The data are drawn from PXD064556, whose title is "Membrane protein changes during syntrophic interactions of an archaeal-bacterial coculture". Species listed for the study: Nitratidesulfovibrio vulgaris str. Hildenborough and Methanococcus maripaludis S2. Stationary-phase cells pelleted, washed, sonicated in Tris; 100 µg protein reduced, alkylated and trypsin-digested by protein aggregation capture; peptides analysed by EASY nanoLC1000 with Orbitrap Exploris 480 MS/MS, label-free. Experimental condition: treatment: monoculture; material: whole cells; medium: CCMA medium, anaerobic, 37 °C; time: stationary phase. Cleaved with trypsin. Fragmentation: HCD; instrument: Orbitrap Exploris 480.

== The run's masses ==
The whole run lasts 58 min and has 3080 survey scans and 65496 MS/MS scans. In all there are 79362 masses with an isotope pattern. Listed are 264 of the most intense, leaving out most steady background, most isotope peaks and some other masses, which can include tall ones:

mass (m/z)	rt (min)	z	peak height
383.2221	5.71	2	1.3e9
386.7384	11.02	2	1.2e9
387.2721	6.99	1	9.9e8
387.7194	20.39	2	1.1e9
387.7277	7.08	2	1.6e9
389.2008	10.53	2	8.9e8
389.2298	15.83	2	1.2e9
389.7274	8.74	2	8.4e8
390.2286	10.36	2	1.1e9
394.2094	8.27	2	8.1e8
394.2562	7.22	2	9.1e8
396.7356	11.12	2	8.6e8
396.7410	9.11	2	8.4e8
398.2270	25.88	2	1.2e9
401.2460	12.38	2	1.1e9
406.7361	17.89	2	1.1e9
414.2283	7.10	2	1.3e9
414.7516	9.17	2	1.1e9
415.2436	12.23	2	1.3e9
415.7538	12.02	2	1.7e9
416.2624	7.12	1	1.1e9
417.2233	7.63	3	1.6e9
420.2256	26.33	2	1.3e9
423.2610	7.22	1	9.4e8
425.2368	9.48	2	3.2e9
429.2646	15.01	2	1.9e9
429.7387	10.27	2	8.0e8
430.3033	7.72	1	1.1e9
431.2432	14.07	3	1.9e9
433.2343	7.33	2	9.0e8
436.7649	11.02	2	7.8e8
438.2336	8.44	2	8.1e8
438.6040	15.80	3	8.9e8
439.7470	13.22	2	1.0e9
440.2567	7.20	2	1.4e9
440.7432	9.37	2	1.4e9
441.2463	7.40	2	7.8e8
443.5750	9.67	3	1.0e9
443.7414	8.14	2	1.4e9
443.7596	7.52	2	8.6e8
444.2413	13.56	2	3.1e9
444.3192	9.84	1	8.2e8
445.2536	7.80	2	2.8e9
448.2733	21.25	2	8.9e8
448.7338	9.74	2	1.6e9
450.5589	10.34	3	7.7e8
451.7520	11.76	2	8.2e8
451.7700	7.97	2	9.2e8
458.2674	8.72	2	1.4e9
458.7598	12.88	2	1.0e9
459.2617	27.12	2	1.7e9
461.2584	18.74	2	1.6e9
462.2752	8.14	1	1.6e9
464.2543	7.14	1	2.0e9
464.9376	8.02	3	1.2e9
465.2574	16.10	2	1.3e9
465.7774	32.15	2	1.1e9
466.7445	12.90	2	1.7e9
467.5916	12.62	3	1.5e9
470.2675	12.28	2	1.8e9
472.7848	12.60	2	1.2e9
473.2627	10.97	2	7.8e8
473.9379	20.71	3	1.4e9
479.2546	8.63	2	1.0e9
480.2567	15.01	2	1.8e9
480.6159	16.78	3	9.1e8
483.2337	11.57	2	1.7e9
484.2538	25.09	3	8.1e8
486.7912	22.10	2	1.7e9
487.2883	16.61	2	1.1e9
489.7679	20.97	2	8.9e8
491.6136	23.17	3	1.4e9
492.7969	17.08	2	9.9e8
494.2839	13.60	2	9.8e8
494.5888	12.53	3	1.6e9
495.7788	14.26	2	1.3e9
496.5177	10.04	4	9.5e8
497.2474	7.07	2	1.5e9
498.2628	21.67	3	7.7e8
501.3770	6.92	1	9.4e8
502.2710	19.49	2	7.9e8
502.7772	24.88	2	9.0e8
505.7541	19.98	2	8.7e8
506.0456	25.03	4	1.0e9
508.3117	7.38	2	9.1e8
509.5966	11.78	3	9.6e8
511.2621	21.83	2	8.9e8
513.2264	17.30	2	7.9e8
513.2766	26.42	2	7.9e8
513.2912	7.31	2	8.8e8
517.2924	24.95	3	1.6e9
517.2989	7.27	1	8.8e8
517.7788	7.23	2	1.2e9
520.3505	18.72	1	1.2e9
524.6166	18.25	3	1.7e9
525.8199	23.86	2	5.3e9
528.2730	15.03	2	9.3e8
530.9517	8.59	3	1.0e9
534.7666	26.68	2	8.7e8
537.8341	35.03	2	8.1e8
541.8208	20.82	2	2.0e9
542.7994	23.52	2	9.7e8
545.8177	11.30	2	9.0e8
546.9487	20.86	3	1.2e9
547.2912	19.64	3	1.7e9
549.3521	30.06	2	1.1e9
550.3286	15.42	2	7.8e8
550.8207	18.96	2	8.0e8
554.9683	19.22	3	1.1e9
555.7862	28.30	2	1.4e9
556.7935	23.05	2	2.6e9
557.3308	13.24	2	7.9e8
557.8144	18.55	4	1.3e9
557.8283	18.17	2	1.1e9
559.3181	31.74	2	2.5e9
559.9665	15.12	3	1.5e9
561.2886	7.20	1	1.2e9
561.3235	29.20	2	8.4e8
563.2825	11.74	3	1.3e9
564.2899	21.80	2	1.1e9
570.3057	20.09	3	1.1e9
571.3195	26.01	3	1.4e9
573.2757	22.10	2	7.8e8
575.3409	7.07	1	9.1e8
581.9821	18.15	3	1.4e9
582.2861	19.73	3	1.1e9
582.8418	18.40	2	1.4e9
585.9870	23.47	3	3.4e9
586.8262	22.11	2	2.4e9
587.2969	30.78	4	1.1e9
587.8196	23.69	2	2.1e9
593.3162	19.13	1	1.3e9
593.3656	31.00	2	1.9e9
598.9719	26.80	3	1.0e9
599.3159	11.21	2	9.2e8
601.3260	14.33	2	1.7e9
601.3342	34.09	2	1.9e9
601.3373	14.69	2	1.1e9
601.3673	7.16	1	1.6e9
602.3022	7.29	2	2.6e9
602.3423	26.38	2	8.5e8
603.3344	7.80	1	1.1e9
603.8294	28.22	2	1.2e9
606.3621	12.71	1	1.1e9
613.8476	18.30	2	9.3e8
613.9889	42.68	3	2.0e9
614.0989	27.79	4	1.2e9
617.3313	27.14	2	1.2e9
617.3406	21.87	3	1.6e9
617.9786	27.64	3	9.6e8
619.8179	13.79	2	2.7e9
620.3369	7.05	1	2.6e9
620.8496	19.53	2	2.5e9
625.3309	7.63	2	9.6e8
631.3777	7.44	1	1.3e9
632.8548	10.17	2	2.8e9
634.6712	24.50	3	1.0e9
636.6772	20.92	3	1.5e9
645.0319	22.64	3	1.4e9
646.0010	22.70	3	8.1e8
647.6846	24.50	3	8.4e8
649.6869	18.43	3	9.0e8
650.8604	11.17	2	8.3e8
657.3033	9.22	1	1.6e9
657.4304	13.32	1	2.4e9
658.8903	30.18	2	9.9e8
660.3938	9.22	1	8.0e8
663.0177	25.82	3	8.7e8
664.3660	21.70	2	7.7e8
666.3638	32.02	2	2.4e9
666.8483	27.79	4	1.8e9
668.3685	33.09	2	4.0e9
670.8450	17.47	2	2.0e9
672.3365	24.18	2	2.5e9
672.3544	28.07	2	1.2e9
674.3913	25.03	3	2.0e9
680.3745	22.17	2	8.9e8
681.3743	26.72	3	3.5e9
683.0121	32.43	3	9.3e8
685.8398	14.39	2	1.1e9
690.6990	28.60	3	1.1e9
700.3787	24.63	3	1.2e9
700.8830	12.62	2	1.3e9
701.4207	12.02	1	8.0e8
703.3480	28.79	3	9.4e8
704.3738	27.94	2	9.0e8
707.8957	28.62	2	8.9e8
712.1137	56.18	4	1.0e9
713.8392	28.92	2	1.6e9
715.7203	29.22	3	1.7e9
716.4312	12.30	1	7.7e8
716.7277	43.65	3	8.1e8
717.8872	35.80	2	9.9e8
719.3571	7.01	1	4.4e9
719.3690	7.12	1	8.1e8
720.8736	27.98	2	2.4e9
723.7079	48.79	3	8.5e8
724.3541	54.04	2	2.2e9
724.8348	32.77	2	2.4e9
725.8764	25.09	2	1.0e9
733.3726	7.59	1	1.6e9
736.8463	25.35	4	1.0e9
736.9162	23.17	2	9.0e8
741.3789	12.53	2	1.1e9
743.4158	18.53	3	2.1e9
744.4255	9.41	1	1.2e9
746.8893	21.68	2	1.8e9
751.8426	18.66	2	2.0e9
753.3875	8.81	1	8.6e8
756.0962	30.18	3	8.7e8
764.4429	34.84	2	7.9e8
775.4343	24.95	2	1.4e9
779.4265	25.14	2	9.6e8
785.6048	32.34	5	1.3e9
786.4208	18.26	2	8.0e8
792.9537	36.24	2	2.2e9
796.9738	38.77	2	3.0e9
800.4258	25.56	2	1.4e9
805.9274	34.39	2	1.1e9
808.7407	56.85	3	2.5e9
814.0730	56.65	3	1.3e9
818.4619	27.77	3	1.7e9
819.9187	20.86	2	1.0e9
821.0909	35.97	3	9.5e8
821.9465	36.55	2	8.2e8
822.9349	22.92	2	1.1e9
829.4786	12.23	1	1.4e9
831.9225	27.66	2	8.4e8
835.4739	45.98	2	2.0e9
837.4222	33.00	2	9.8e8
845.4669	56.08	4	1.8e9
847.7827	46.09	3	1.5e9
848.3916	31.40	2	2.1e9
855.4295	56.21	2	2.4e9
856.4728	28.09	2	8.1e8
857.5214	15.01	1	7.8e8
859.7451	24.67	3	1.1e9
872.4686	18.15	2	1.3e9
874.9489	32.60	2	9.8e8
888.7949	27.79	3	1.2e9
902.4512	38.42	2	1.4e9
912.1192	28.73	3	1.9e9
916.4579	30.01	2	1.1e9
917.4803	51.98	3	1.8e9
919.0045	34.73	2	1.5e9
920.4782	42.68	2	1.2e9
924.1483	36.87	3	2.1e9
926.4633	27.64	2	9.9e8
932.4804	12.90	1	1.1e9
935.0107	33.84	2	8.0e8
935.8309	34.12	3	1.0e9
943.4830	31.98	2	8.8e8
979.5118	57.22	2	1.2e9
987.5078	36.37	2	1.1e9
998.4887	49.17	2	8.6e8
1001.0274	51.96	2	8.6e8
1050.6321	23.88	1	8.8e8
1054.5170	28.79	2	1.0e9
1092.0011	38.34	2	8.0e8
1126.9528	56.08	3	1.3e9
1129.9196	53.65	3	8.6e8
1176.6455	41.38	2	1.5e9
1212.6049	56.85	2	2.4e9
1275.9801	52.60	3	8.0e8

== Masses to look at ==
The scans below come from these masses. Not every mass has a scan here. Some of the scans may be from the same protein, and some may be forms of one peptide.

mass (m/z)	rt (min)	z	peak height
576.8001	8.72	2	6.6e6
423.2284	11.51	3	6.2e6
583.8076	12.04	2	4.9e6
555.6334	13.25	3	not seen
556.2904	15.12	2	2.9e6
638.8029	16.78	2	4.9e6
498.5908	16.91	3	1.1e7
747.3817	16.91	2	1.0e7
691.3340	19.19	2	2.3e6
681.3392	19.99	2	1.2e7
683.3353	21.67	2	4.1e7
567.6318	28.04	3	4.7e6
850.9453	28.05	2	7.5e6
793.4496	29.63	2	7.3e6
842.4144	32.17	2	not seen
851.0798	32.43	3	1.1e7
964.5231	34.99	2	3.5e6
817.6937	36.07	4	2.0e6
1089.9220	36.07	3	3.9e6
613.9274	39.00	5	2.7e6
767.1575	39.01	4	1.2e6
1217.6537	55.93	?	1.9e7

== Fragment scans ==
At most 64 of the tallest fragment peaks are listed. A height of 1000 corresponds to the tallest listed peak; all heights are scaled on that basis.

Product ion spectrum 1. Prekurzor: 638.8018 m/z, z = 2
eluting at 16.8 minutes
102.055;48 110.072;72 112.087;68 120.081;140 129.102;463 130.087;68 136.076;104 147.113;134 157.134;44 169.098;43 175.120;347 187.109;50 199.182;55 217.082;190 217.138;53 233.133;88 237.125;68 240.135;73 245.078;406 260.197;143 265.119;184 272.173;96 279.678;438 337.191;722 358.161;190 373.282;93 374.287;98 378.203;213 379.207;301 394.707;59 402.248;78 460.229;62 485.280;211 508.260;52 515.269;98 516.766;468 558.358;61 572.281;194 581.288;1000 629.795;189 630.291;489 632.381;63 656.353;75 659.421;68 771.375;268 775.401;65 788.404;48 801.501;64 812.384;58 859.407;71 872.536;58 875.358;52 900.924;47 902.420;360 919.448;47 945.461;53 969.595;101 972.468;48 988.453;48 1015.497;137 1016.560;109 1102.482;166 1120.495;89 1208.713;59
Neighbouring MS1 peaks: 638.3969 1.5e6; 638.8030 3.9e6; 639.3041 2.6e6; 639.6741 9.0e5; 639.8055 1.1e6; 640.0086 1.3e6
Best hit: DELMDDRINR
Confidence: 0.99
From: Type II secretion system protein putative subunit 1 (MMP0040, Q6M177)
Fragment ions:
y1: 175.12
y3: 402.25
y4: 558.36
y5 2+: 337.19
y6: 788.40
y6 2+: 394.71
y7: 919.45
y7 2+: 460.23
y8 2+: 516.77
y9 2+: 581.29
b2: 245.08
b3: 358.16
b7: 875.36
b8: 988.45
b9: 1102.48
y5-NH3: 656.35
y6-NH3: 771.38
y7-NH3: 902.42
y8-NH3: 1015.50
y8-NH3 2+: 508.26
y9-H2O 2+: 572.28
a2: 217.08
parent-H2O 2+: 629.80
parent-NH3 2+: 630.29
imm. E: 102.06
imm. R-NH3: 112.09

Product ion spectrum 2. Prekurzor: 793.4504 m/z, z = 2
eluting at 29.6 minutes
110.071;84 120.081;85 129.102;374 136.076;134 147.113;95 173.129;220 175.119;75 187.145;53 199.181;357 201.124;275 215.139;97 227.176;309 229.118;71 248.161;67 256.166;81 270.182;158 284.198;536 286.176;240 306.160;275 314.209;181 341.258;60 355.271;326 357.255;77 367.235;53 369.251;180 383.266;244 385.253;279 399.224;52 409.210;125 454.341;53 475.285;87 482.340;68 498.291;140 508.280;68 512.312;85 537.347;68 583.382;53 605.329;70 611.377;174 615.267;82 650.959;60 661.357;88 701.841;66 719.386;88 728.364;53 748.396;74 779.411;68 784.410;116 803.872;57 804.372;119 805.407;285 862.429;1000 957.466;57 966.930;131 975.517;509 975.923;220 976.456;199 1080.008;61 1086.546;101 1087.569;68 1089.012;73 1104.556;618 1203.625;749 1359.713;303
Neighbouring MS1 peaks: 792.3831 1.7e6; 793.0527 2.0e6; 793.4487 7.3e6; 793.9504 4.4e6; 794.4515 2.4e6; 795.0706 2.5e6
Best hit: ILGVVEIGGSGENITK
Confidence: 0.99
From: Type II secretion system protein putative subunit 1 (MMP0040, Q6M177)
Fragment ions:
y1: 147.11
y2: 248.16
y4: 475.29
y6: 661.36
y8: 805.41
y9: 862.43
y10: 975.52
y11: 1104.56
y12: 1203.63
y14: 1359.71
b2: 227.18
b3: 284.20
b4: 383.27
b5: 482.34
b6: 611.38
y1-H2O: 129.10
y11-H2O: 1086.55
a2: 199.18
a4: 355.27
a5: 454.34
a6: 583.38
internal IT-CO: 187.15
internal VE-CO: 201.12
internal IT: 215.14
internal VE: 229.12
internal GVV: 256.17
internal LGV: 270.18
internal LGVV: 369.25
internal VEIG: 399.22

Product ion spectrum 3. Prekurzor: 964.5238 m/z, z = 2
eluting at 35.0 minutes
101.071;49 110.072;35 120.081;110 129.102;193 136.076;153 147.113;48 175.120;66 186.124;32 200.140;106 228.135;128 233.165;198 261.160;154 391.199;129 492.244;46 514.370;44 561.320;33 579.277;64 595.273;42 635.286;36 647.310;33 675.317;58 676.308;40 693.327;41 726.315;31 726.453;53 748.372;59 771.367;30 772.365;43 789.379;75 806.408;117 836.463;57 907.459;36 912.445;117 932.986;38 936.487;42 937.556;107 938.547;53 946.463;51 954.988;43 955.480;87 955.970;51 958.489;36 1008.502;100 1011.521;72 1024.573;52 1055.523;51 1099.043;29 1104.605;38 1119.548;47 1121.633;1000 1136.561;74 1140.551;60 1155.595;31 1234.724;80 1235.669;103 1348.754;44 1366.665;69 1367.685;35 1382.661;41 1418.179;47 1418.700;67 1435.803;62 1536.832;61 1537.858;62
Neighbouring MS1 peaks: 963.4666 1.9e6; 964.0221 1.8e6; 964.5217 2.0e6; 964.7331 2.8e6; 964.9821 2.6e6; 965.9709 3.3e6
Best hit: NLYTSNLPSPNPDLIIR via the M+1 peak
Confidence: 0.99
From: Tritrans,polycis-undecaprenyl-diphosphate synthase (geranylgeranyl-diphosphate specific) (uppS, Q6LXK5)
Fragment ions:
y1: 175.12
y4: 514.37
y6: 726.45
y8: 937.56
y9: 1024.57
y10: 1121.63
y10 2+: 561.32
y11: 1234.72
y12: 1348.75
y13: 1435.80
y14: 1536.83
b2: 228.14
b3: 391.20
b4: 492.24
b5: 579.28
b6: 693.33
b7: 806.41
y10-NH3: 1104.61
b6-H2O: 675.32
b7-NH3: 789.38
a2: 200.14
imm. Y: 136.08

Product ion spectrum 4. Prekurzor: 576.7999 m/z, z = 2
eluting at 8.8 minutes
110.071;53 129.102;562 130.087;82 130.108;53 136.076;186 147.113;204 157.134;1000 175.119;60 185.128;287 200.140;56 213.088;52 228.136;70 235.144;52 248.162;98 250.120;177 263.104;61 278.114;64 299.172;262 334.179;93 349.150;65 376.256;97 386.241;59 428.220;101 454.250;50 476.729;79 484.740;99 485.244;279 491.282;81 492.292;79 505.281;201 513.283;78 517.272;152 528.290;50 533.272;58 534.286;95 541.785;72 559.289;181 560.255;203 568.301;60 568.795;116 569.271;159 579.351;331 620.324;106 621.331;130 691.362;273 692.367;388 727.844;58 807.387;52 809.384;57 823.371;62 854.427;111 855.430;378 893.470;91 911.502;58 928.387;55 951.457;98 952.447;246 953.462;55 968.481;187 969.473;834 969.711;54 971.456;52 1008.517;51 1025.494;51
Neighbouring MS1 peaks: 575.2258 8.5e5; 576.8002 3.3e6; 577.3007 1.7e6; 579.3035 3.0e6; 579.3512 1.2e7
Best hit: AINYAEDKTK
Confidence: 0.99
From: Tritrans,polycis-undecaprenyl-diphosphate synthase (geranylgeranyl-diphosphate specific) (uppS, Q6LXK5)
Fragment ions:
y1: 147.11
y2: 248.16
y3: 376.26
y4: 491.28
y5: 620.32
y6: 691.36
y7: 854.43
y8 2+: 484.74
b2: 185.13
b3: 299.17
b5: 533.27
y1-H2O: 129.10
y1-NH3: 130.09
a2: 157.13
a5: 505.28
internal NYA: 349.15
imm. Y: 136.08
y1-H2O isotope: 130.11

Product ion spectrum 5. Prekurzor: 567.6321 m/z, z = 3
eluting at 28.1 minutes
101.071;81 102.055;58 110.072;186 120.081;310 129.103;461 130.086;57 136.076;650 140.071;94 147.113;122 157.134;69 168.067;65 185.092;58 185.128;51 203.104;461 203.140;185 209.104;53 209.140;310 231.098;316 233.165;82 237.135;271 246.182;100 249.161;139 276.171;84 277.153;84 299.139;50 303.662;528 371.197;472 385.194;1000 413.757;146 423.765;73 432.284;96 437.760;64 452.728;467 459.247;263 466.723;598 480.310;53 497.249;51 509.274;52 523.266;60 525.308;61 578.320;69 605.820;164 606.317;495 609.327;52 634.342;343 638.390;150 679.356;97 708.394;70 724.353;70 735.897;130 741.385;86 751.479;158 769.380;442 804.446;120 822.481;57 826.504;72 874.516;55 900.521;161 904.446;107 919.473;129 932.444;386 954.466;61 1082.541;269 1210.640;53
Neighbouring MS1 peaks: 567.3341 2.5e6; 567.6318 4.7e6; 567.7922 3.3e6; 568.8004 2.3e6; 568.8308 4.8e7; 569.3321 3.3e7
Best hit: TELFKYDGISDSVVK
Confidence: 0.99
From: Type II secretion system protein putative subunit 1 (MMP0040, Q6M177)
Fragment ions:
y1: 147.11
y2: 246.18
y4: 432.28
y6: 634.34
y8: 804.45
y9: 919.47
y10: 1082.54
y11: 1210.64
y11 2+: 605.82
y12 2+: 679.36
y13 2+: 735.90
b2: 231.10
b8: 954.47
y1-H2O: 129.10
y1-NH3: 130.09
b14-NH3 2+: 769.38
a2: 203.10
imm. E: 102.06
imm. F: 120.08
imm. Y: 136.08

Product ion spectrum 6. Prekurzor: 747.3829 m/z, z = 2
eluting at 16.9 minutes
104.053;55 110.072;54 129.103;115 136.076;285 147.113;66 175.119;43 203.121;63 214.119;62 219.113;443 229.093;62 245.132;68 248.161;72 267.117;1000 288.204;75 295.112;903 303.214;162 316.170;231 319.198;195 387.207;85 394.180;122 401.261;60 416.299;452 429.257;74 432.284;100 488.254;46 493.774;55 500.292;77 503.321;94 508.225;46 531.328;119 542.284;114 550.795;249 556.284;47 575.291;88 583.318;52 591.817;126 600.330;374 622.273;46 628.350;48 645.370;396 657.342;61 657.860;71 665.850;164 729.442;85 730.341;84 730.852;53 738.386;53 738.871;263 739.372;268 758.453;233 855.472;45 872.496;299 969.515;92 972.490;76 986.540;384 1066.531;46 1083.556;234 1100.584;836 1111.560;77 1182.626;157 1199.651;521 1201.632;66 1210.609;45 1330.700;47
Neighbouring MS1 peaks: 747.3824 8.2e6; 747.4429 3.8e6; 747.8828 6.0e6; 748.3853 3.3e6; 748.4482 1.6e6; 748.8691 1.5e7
Best hit: YMVNNNINDIRK
Confidence: 0.99
From: Type II secretion system protein putative subunit 1 (MMP0040, Q6M177)
Fragment ions:
y1: 147.11
y2: 303.21
y3: 416.30
y4: 531.33
y5: 645.37
y6: 758.45
y7: 872.50
y8: 986.54
y8 2+: 493.77
y9: 1100.58
y9 2+: 550.80
y10: 1199.65
y10 2+: 600.33
y11: 1330.70
y11 2+: 665.85
b2: 295.11
b3: 394.18
b4: 508.23
b5: 622.27
y1-H2O: 129.10
y7-NH3: 855.47
y8-NH3: 969.52
y9-NH3: 1083.56
y9-NH3 2+: 542.28
y10-NH3: 1182.63
y10-NH3 2+: 591.82
y11-NH3 2+: 657.34
a2: 267.12
parent-NH3 2+: 738.87
internal VN: 214.12
internal NN: 229.09
imm. M: 104.05
imm. Y: 136.08
parent-NH3 2+ isotope: 739.37

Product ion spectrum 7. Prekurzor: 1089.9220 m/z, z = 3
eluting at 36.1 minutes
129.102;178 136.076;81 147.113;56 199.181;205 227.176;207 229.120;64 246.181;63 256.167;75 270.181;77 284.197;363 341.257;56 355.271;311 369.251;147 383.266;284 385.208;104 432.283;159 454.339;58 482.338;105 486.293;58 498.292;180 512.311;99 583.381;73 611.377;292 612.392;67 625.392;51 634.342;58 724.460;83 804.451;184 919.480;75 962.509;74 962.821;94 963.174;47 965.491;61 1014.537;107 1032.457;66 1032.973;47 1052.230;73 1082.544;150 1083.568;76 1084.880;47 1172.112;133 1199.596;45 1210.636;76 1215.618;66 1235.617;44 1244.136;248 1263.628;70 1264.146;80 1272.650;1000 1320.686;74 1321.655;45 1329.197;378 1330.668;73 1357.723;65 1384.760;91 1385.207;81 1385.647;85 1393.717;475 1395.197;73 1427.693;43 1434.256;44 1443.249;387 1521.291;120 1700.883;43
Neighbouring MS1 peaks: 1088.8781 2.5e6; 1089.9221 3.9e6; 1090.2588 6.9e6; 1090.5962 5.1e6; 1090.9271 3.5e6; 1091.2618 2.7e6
Compared with scan 5, the neutral mass is about 1566.87 Da heavier. Shared peaks include that scan's y1, y2, y4, y6, y8, y9, y10 and y11.
Best hit: ILGVVEIGGSGENITKTELFKYDGISDSVVK
Confidence: 0.99
From: Type II secretion system protein putative subunit 1 (MMP0040, Q6M177)
Fragment ions:
y1: 147.11
y2: 246.18
y4: 432.28
y6: 634.34
y8: 804.45
y9: 919.48
y10: 1082.54
y11: 1210.64
y12: 1357.72
y15: 1700.88
y21 2+: 1172.11
y22 2+: 1215.62
y23 2+: 1244.14
y24 2+: 1272.65
y25 2+: 1329.20
y26 2+: 1393.72
y27 2+: 1443.25
y29 2+: 1521.29
y29 3+: 1014.54
y30 3+: 1052.23
b2: 227.18
b3: 284.20
b4: 383.27
b5: 482.34
b6: 611.38
b7: 724.46
y1-H2O: 129.10
y23-NH3 2+: 1235.62
y24-H2O 2+: 1263.63
y24-NH3 2+: 1264.15
y25-NH3 2+: 1320.69
y26-NH3 2+: 1385.21
y27-H2O 2+: 1434.26
a2: 199.18
a4: 355.27
a5: 454.34
a6: 583.38
internal VE: 229.12
internal GVV: 256.17
internal LGV: 270.18
internal LGVV: 369.25
internal GVVE: 385.21
imm. Y: 136.08

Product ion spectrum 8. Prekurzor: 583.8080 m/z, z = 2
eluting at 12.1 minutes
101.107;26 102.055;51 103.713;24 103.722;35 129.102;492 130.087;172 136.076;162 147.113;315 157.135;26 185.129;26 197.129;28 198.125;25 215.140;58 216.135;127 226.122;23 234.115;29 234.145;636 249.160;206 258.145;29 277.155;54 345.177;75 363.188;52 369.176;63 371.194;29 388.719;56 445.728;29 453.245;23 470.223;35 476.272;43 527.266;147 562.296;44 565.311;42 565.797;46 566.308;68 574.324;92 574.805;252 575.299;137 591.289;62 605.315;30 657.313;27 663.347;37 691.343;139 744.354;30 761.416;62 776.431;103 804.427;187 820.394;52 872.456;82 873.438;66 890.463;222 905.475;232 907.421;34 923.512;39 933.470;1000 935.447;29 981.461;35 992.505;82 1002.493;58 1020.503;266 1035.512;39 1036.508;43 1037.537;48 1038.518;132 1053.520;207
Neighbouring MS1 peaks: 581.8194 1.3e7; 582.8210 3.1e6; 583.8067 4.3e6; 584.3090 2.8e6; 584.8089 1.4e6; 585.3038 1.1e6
Best hit: LYERELESK
Confidence: 0.99
From: Tritrans,polycis-undecaprenyl-diphosphate synthase (geranylgeranyl-diphosphate specific) (uppS, Q6LXK5)
Fragment ions:
y1: 147.11
y2: 234.15
y3: 363.19
y4: 476.27
y5: 605.32
y6: 761.42
y7: 890.46
y7 2+: 445.73
y8: 1053.52
y8 2+: 527.27
b2: 277.16
b4: 562.30
b5: 691.34
b6: 804.43
b7: 933.47
b8: 1020.50
y1-H2O: 129.10
y1-NH3: 130.09
y2-H2O: 216.14
y3-H2O: 345.18
y7-H2O: 872.46
y7-NH3: 873.44
y8-H2O: 1035.51
b8-H2O: 1002.49
a2: 249.16
a5: 663.35
a6: 776.43
a7: 905.48
a8: 992.51
parent-H2O 2+: 574.81
parent-NH3 2+: 575.30
imm. K: 101.11
imm. E: 102.06
imm. Y: 136.08
y8-H2O isotope: 1036.51

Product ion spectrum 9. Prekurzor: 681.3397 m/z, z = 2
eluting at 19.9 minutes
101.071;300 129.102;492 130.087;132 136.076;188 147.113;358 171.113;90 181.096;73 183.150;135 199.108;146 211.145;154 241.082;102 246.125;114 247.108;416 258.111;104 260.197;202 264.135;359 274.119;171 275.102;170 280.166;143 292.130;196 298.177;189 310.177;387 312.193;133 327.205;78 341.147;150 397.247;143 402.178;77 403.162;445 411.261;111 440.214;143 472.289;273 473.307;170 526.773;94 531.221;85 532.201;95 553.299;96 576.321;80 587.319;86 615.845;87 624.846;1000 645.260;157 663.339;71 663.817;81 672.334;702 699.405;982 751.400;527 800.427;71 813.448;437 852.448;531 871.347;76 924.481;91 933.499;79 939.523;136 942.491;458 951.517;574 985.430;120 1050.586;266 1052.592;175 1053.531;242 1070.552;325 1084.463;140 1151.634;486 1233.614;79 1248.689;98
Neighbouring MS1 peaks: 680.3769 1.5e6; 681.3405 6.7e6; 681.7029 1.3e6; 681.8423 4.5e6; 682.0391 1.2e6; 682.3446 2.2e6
Best hit: QYQENPENVLK
Confidence: 0.99
From: Type II secretion system protein putative subunit 1 (MMP0040, Q6M177)
Fragment ions:
y1: 147.11
y2: 260.20
y4: 473.31
y6: 699.41
y7: 813.45
y8: 942.49
y9: 1070.55
y10: 1233.61
b2: 292.13
y1-H2O: 129.10
y1-NH3: 130.09
y8-H2O: 924.48
y9-NH3: 1053.53
y9-H2O 2+: 526.77
b2-H2O: 274.12
b2-NH3: 275.10
b3-H2O: 402.18
b3-NH3: 403.16
b4-H2O: 531.22
b4-NH3: 532.20
b5-H2O: 645.26
b9-H2O: 1084.46
a1: 101.07
a2: 264.14
parent-H2O 2+: 672.33
internal QE: 258.11
internal NVL: 327.21
internal ENP: 341.15
internal PENV: 440.21
internal PENVL: 553.30
imm. Y: 136.08

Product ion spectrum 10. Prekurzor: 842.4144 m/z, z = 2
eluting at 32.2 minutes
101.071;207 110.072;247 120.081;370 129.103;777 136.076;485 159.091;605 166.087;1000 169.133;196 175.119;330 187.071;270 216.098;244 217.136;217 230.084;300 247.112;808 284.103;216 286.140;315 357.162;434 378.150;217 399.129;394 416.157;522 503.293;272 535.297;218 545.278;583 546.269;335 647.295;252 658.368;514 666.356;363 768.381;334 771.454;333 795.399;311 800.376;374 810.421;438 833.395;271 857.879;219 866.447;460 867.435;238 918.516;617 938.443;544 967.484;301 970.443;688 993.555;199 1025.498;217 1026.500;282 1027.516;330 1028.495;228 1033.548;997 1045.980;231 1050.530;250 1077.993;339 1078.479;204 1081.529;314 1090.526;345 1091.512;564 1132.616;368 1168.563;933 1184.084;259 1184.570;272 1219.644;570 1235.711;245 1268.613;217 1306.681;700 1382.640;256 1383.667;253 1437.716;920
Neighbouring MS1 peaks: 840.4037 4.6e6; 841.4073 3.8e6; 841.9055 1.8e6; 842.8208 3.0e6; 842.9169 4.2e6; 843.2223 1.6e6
Best hit: VM(ox)MSSVDFIINQQR
Confidence: 0.99
From: Type II secretion system protein putative subunit 1 (MMP0040, Q6M177)
Fragment ions:
y1: 175.12
y4: 545.28
y5: 658.37
y6: 771.45
y7: 918.52
y8: 1033.55
y9: 1132.62
y10: 1219.64
y11: 1306.68
y12: 1437.72
b2: 247.11
b3: 378.15
parent-CH4SO 2+: 810.42
imm. Q: 101.07
imm. F: 120.08

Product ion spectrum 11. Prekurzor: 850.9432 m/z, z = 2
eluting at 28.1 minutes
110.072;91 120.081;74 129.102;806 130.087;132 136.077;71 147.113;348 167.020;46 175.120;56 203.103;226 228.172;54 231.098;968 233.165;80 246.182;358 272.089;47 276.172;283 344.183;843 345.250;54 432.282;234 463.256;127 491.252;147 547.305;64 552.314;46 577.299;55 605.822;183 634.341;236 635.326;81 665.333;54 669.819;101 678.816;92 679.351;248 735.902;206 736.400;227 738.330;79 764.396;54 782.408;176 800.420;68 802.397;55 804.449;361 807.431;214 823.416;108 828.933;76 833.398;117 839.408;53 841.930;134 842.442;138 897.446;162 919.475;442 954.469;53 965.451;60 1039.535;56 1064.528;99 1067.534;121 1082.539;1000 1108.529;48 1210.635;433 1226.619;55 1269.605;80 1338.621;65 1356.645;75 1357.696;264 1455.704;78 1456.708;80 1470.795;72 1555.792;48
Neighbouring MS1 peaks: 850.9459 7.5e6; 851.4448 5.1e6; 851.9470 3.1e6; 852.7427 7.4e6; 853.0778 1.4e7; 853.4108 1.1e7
The same neutral mass as scan 5, in a different charge state and at about the same time. Shared peaks include scan 5's y6, y8, y9, y10, y11, y11 2+, y12 2+ and y13 2+.
Best hit: TELFKYDGISDSVVK
Confidence: 0.99
From: Type II secretion system protein putative subunit 1 (MMP0040, Q6M177)
Fragment ions:
y1: 147.11
y2: 246.18
y3: 345.25
y4: 432.28
y5: 547.31
y6: 634.34
y8: 804.45
y9: 919.48
y10: 1082.54
y11: 1210.64
y11 2+: 605.82
y12: 1357.70
y12 2+: 679.35
y13: 1470.80
y13 2+: 735.90
y14 2+: 800.42
b2: 231.10
b3: 344.18
b4: 491.25
b6: 782.41
b7: 897.45
b8: 954.47
b9: 1067.53
b11: 1269.61
b12: 1356.65
b12 2+: 678.82
b13: 1455.70
y1-H2O: 129.10
y1-NH3: 130.09
y2-H2O: 228.17
y10-H2O: 1064.53
b6-H2O: 764.40
b12-H2O: 1338.62
b12-H2O 2+: 669.82
a2: 203.10
a4: 463.26
parent-H2O 2+: 841.93
internal FK: 276.17
imm. F: 120.08
imm. Y: 136.08
y13 2+ isotope: 736.40
b13 isotope: 1456.71

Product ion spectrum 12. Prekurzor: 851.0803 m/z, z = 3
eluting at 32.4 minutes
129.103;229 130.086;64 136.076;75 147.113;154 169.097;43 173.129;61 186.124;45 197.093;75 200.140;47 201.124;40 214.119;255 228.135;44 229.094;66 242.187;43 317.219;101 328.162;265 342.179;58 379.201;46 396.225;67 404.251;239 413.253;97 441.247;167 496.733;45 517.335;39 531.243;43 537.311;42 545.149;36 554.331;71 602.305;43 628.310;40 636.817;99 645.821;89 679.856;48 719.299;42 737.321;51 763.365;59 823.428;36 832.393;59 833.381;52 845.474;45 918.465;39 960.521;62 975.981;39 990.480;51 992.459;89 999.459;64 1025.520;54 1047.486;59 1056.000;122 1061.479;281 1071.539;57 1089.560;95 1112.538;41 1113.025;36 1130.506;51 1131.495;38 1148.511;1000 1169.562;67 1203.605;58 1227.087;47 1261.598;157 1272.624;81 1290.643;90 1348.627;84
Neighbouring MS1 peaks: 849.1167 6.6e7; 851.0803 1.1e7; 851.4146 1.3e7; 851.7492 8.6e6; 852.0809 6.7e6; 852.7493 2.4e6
Best hit: no peptide assigned

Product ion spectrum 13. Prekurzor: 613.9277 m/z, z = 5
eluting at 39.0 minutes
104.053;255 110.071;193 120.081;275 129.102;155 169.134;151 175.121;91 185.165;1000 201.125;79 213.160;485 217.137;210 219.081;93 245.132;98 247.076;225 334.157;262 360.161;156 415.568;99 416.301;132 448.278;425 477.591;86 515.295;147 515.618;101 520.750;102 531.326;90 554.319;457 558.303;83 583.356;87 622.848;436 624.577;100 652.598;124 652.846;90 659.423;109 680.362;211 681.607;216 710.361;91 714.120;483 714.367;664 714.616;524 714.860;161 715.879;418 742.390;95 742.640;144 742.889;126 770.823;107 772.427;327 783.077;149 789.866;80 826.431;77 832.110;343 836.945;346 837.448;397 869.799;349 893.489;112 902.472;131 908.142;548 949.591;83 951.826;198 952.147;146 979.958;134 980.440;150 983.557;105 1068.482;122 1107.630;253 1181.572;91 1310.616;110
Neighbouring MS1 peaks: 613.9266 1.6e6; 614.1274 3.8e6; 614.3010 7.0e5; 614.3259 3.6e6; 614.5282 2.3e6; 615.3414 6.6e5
Best hit: VLMDLFEREFIEIADHPDVHKDKIR
Confidence: 0.99
From: Tritrans,polycis-undecaprenyl-diphosphate synthase (geranylgeranyl-diphosphate specific) (uppS, Q6LXK5)
Fragment ions:
y1: 175.12
y3: 416.30
y4: 531.33
y5: 659.42
y7 2+: 448.28
y9: 1107.63
y9 2+: 554.32
y10 2+: 622.85
y10 3+: 415.57
y11 2+: 680.36
y12 2+: 715.88
y12 3+: 477.59
y13 2+: 772.43
y14 2+: 836.95
y14 3+: 558.30
y15 2+: 893.49
y19 3+: 783.08
y20 3+: 832.11
y21 3+: 869.80
y22 3+: 908.14
y23 3+: 951.83
b2: 213.16
a2: 185.17
internal LM-CO: 217.14
internal MD-CO: 219.08
internal LM: 245.13
internal MD: 247.08
internal LMD: 360.16
imm. M: 104.05
imm. H: 110.07
imm. F: 120.08
y14 2+ isotope: 837.45

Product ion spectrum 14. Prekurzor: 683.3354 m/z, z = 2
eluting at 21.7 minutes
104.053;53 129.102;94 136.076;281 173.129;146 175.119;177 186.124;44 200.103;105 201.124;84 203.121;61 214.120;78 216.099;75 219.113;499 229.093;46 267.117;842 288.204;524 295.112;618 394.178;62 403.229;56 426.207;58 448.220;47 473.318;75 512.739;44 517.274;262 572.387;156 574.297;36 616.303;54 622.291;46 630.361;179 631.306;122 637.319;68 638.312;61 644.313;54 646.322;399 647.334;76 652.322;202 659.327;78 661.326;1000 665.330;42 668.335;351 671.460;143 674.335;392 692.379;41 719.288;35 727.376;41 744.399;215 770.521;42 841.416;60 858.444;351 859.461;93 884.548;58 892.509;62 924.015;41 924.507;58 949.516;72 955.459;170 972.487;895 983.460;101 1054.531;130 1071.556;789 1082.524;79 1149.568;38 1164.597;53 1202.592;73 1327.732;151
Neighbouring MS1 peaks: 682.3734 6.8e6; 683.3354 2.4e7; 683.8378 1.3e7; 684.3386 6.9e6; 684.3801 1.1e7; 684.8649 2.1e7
Relative to scan 6, the neutral mass is about 128.09 Da lighter. Shared peaks include that scan's b2 and b3. Shifted by that mass: scan 6's y2 to 175.12 (y1 here), y3 to 288.20 (y2 here), y4 to 403.23 (y3 here), y5 to 517.27 (y4 here), y6 to 630.36 (y5 here).
Best hit: YMVNNNINDIR
Confidence: 0.99
From: Type II secretion system protein putative subunit 1 (MMP0040, Q6M177)
Fragment ions:
y1: 175.12
y2: 288.20
y3: 403.23
y4: 517.27
y5: 630.36
y6: 744.40
y7: 858.44
y8: 972.49
y9: 1071.56
y10: 1202.59
b2: 295.11
b3: 394.18
y6-NH3: 727.38
y7-NH3: 841.42
y8-NH3: 955.46
y9-NH3: 1054.53
b6-NH3: 719.29
a2: 267.12
internal VN-CO: 186.12
internal VN: 214.12
internal NN: 229.09
imm. M: 104.05
imm. Y: 136.08
Probable co-eluting peptide: AQSLNM(ox)KDSGLNVVVGLRK, 3+, precursor 682.38. Ions: b2 200.10, y4 473.32, y5 572.39, y6 671.46, y7 770.52

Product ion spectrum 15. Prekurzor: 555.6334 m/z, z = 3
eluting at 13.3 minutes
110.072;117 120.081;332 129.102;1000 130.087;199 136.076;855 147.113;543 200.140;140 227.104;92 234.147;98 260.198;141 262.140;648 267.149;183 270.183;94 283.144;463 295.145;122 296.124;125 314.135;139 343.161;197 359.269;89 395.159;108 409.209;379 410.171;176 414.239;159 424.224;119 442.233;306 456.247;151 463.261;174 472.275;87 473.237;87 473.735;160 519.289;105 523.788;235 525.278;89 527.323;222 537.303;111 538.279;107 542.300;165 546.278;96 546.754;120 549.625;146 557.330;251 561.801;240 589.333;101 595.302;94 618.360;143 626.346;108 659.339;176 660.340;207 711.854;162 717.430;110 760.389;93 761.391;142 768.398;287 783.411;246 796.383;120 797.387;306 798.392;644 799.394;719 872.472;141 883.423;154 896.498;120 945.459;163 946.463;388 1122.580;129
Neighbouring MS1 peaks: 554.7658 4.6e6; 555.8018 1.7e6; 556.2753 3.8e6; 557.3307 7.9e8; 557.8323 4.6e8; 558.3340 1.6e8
Best hit: KLGENPELGHNLGASK via the M+1 peak
Confidence: 0.50
Next best: KLGENPEIGHNLGASK via the M+1 peak [0.50]
From: Tritrans,polycis-undecaprenyl-diphosphate synthase (geranylgeranyl-diphosphate specific) (uppS, Q6LXK5)
Fragment ions under the best match:
y1: 147.11
y2: 234.15
y6: 589.33
y8: 783.41
y9: 896.50
y11: 1122.58
y11 2+: 561.80
y14 2+: 711.85
b5: 542.30
b7: 768.40
b10 2+: 538.28
b11 2+: 595.30
y1-H2O: 129.10
y1-NH3: 130.09
parent-NH3 3+: 549.63
imm. H: 110.07

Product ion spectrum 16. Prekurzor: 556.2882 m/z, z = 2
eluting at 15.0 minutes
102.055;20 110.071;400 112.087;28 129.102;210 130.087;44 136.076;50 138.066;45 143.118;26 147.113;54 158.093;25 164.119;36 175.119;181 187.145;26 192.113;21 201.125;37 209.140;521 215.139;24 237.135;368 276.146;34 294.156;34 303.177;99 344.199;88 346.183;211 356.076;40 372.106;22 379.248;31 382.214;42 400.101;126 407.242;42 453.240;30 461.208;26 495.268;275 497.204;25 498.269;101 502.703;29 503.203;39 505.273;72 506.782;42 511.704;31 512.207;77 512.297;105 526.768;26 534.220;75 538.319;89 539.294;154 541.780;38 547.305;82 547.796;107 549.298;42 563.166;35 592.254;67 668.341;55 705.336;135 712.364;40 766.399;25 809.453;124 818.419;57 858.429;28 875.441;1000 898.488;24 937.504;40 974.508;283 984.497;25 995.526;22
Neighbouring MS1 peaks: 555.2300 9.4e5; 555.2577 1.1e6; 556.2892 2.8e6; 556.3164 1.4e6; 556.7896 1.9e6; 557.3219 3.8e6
Best hit: HVGIIMDGNR
Confidence: 0.99
From: Tritrans,polycis-undecaprenyl-diphosphate synthase (geranylgeranyl-diphosphate specific) (uppS, Q6LXK5)
Fragment ions:
y1: 175.12
y3: 346.18
y4: 461.21
y5: 592.25
y6: 705.34
y7: 818.42
y8: 875.44
y9: 974.51
b2: 237.14
b3: 294.16
b4: 407.24
b7: 766.40
y1-NH3: 158.09
b3-H2O: 276.15
a2: 209.14
a4: 379.25
imm. H: 110.07
imm. R-NH3: 112.09

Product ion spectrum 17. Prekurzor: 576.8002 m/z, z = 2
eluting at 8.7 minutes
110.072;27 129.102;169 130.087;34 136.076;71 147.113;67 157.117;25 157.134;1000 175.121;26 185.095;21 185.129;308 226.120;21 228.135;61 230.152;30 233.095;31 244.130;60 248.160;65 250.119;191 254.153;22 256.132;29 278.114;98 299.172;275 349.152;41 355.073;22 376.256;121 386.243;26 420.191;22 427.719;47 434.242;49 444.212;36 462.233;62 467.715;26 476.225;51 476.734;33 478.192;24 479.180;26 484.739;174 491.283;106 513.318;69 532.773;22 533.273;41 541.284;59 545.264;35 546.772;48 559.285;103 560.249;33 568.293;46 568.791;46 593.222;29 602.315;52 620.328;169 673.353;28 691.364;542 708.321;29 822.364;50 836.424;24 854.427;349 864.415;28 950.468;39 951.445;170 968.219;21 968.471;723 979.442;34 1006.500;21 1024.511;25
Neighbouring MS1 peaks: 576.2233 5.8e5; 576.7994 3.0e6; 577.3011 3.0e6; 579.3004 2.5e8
The same precursor as scan 4 and at about the same time. The peaks in common include scan 4's y1, y2, y3, y4, y5, y6, y7 and y8 2+.
Best hit: AINYAEDKTK
Confidence: 0.99
From: Tritrans,polycis-undecaprenyl-diphosphate synthase (geranylgeranyl-diphosphate specific) (uppS, Q6LXK5)
Fragment ions:
y1: 147.11
y2: 248.16
y3: 376.26
y4: 491.28
y5: 620.33
y6: 691.36
y7: 854.43
y7 2+: 427.72
y8: 968.47
y8 2+: 484.74
y9 2+: 541.28
b2: 185.13
b3: 299.17
b4: 462.23
b5: 533.27
y1-H2O: 129.10
y1-NH3: 130.09
y2-H2O: 230.15
y5-H2O: 602.32
y6-H2O: 673.35
y7-H2O: 836.42
y8-H2O: 950.47
y8-NH3: 951.45
y8-NH3 2+: 476.23
y9-NH3 2+: 532.77
a2: 157.13
a4: 434.24
internal IN: 228.14
internal DK: 244.13
internal NY-CO: 250.12
internal NY: 278.11
internal NYA: 349.15
internal AEDK: 444.21
internal NYAE: 478.19
internal YAED: 479.18
imm. Y: 136.08

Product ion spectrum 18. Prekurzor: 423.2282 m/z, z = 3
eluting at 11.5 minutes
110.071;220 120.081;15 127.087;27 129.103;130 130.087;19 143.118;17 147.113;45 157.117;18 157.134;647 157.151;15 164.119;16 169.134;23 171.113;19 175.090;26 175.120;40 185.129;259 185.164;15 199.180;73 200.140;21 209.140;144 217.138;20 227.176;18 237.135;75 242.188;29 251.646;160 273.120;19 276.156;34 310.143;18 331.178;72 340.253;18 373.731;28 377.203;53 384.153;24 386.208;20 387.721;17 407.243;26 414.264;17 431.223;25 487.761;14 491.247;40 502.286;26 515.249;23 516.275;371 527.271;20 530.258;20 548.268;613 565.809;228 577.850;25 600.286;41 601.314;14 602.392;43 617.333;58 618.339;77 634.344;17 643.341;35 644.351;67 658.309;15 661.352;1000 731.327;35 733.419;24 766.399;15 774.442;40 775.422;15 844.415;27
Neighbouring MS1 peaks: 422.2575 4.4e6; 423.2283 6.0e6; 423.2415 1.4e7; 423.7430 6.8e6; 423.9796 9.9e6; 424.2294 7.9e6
Relative to scan 16, this peptide measures about 156.10 Da heavier. Shared peaks include scan 16's b2, b4, b7 and y1. Moved by the same mass: that scan's y3 to 502.29 (y4 here).
Best hit: HVGIIMDGNRR
Confidence: 0.99
From: Tritrans,polycis-undecaprenyl-diphosphate synthase (geranylgeranyl-diphosphate specific) (uppS, Q6LXK5)
Fragment ions:
y1: 175.12
y4: 502.29
y4 2+: 251.65
y7 2+: 431.22
y8 2+: 487.76
y9 2+: 516.28
y10 2+: 565.81
b2: 237.14
b4: 407.24
b7: 766.40
y5-NH3: 600.29
y6-NH3: 731.33
y7-NH3: 844.42
a2: 209.14
parent 2+: 634.34
imm. H: 110.07

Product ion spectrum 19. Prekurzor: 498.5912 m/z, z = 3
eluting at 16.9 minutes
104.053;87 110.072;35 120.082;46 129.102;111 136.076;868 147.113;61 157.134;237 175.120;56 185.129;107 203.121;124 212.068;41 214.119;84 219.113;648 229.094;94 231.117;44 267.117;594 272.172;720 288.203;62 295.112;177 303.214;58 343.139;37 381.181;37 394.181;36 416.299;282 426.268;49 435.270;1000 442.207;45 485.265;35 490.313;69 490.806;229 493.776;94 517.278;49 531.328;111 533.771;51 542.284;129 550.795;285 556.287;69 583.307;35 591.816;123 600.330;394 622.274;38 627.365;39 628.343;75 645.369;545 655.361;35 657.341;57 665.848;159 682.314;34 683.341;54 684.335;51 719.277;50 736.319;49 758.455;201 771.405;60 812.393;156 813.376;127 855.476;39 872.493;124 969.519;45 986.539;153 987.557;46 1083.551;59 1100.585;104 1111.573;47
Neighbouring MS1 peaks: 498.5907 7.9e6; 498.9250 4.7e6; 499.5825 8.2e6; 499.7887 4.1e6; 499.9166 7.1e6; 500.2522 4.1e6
The same neutral mass as scan 6, in a different charge state and at about the same time. Shared peaks include scan 6's y6, y7, y8, y8 2+, y9, y9 2+, y10 2+ and y11 2+.
Best hit: YMVNNNINDIRK
Confidence: 0.99
From: Type II secretion system protein putative subunit 1 (MMP0040, Q6M177)
Fragment ions:
y1: 147.11
y2: 303.21
y3: 416.30
y4: 531.33
y5: 645.37
y6: 758.46
y7: 872.49
y8: 986.54
y8 2+: 493.78
y9: 1100.59
y9 2+: 550.80
y10 2+: 600.33
y11 2+: 665.85
b2: 295.11
b3: 394.18
b5: 622.27
b6: 736.32
y1-H2O: 129.10
y5-H2O: 627.37
y5-NH3: 628.34
y7-NH3: 855.48
y8-NH3: 969.52
y8-NH3 2+: 485.27
y9-NH3: 1083.55
y9-NH3 2+: 542.28
y10-NH3 2+: 591.82
y11-NH3 2+: 657.34
b6-NH3: 719.28
a2: 267.12
internal MV-CO: 203.12
internal VN: 214.12
internal NN: 229.09
internal MV: 231.12
internal NNN: 343.14
internal VNNN: 442.21
imm. M: 104.05
imm. Y: 136.08

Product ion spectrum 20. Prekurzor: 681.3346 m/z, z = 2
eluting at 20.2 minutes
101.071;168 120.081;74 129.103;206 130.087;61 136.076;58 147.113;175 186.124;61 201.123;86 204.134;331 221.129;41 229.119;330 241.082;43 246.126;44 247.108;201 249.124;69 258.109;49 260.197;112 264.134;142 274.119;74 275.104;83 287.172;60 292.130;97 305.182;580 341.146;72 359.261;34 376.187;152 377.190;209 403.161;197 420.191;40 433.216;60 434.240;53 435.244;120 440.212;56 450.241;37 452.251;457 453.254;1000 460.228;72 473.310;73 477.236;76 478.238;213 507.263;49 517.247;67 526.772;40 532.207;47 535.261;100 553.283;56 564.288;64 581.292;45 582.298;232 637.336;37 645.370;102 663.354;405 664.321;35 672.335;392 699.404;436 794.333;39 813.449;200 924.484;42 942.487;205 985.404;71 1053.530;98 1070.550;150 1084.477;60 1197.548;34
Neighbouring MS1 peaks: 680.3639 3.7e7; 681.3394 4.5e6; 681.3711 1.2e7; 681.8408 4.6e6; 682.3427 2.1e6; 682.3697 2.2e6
The same precursor as scan 9 and at about the same time. The peaks in common include that scan's b2, y1, y2, y4, y6, y7, y8 and y9.
Best hit: QYQENPENVLK
Confidence: 0.90
From: Type II secretion system protein putative subunit 1 (MMP0040, Q6M177)
Fragment ions:
y1: 147.11
y2: 260.20
y4: 473.31
y6: 699.40
y7: 813.45
y8: 942.49
y9: 1070.55
b2: 292.13
b3: 420.19
y1-H2O: 129.10
y1-NH3: 130.09
y8-H2O: 924.48
y9-NH3: 1053.53
y9-H2O 2+: 526.77
b2-H2O: 274.12
b2-NH3: 275.10
b3-NH3: 403.16
b4-NH3: 532.21
b8-H2O: 985.40
b9-H2O: 1084.48
b10-H2O: 1197.55
a1: 101.07
a2: 264.13
parent-H2O 2+: 672.34
internal ENP: 341.15
internal PENV: 440.21
imm. Y: 136.08

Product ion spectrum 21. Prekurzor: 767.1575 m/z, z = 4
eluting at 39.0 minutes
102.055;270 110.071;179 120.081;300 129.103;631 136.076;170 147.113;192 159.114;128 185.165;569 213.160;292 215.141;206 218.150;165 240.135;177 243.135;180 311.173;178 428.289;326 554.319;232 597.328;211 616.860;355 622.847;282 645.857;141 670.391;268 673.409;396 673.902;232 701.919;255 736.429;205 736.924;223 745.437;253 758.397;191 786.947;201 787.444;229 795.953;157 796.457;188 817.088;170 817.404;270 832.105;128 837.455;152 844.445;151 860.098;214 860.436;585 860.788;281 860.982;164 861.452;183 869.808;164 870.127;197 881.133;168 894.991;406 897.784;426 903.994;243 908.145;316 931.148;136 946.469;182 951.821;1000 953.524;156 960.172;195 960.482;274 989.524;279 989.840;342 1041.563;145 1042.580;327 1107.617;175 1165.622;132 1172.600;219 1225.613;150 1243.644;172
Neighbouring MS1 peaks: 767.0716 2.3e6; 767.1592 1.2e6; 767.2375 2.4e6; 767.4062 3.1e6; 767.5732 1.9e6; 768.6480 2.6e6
Same neutral mass as scan 13, at another charge and at about the same time. Shared peaks include that scan's b2, y9, y9 2+, y10 2+, y20 3+, y21 3+, y22 3+ and y23 3+.
Best hit: VLMDLFEREFIEIADHPDVHKDKIR
Confidence: 0.90
From: Tritrans,polycis-undecaprenyl-diphosphate synthase (geranylgeranyl-diphosphate specific) (uppS, Q6LXK5)
Fragment ions:
y9: 1107.62
y9 2+: 554.32
y10 2+: 622.85
y20 3+: 832.11
y21 3+: 869.81
y22 3+: 908.15
y23 3+: 951.82
y24 3+: 989.52
b2: 213.16
a2: 185.17
imm. E: 102.06
imm. H: 110.07
imm. F: 120.08

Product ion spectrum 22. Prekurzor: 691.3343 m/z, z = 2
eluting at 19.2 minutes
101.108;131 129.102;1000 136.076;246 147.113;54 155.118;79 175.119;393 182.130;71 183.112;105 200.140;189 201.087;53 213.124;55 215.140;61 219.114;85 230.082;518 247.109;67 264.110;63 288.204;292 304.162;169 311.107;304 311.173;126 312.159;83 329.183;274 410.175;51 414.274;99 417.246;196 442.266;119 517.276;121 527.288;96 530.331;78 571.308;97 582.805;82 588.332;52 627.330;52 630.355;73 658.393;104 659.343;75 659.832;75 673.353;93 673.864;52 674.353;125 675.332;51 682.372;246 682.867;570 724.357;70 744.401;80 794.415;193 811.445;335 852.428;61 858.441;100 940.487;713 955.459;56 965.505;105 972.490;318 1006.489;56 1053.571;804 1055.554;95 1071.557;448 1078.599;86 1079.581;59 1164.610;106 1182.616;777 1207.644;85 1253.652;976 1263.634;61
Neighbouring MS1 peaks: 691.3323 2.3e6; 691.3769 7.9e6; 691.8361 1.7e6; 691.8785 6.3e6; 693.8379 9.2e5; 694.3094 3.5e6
Compared with scan 14, the neutral mass is about 16.00 Da heavier. Shared peaks include that scan's y1, y2, y4, y5, y6, y7, y8 and y9. Shifted by that mass: that scan's b2 to 311.11, b3 to 410.18.
Best hit: YM(ox)VNNNINDIR
Confidence: 0.99
From: Type II secretion system protein putative subunit 1 (MMP0040, Q6M177)
Fragment ions:
y1: 175.12
y2: 288.20
y4: 517.28
y5: 630.36
y6: 744.40
y7: 858.44
y8: 972.49
y9: 1071.56
b2: 311.11
b3: 410.18
y8-NH3: 955.46
b2-CH4SO: 247.11
imm. Y: 136.08

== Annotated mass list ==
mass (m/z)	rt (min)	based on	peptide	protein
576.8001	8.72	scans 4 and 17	AINYAEDKTK	uppS
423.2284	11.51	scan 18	HVGIIMDGNRR	uppS
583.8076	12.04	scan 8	LYERELESK	uppS
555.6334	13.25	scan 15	KLGENPELGHNLGASK via the M+1 peak (I or L uncertain)	uppS
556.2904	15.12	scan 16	HVGIIMDGNR	uppS
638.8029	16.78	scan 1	DELMDDRINR	Type II secretion system protein putative subunit 1 (Q6M177)
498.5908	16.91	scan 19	YMVNNNINDIRK	Type II secretion system protein putative subunit 1 (Q6M177)
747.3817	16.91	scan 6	YMVNNNINDIRK	Type II secretion system protein putative subunit 1 (Q6M177)
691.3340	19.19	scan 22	YM(ox)VNNNINDIR	Type II secretion system protein putative subunit 1 (Q6M177)
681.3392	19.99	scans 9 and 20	QYQENPENVLK	Type II secretion system protein putative subunit 1 (Q6M177)
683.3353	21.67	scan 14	YMVNNNINDIR	Type II secretion system protein putative subunit 1 (Q6M177)
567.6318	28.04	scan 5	TELFKYDGISDSVVK	Type II secretion system protein putative subunit 1 (Q6M177)
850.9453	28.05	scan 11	TELFKYDGISDSVVK	Type II secretion system protein putative subunit 1 (Q6M177)
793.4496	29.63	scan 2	ILGVVEIGGSGENITK	Type II secretion system protein putative subunit 1 (Q6M177)
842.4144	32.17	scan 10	VM(ox)MSSVDFIINQQR	Type II secretion system protein putative subunit 1 (Q6M177)
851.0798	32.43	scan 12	unknown	-
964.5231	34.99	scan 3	NLYTSNLPSPNPDLIIR via the M+1 peak	uppS
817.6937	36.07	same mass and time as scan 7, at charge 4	ILGVVEIGGSGENITKTELFKYDGISDSVVK	Type II secretion system protein putative subunit 1 (Q6M177)
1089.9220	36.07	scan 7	ILGVVEIGGSGENITKTELFKYDGISDSVVK	Type II secretion system protein putative subunit 1 (Q6M177)
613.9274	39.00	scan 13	VLMDLFEREFIEIADHPDVHKDKIR	uppS
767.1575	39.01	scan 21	VLMDLFEREFIEIADHPDVHKDKIR	uppS
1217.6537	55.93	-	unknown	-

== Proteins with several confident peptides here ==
- Scans 1, 2, 5, 6, 7, 9, 10, 11, 14, 19, 20 and 22: 8 peptides of Type II secretion system protein putative subunit 1 (MMP0040, Q6M177). These scans cover residues 429-442, 453-483, 502-511, 517-528 and 535-545 of its 549 residues.
- Scans 3, 4, 8, 13, 15, 16, 17, 18 and 21: 7 peptides of Tritrans,polycis-undecaprenyl-diphosphate synthase (geranylgeranyl-diphosphate specific) (uppS, Q6LXK5). These scans cover residues 18-26, 35-45, 49-64, 99-123, 140-149 and 197-213 of its 264 residues.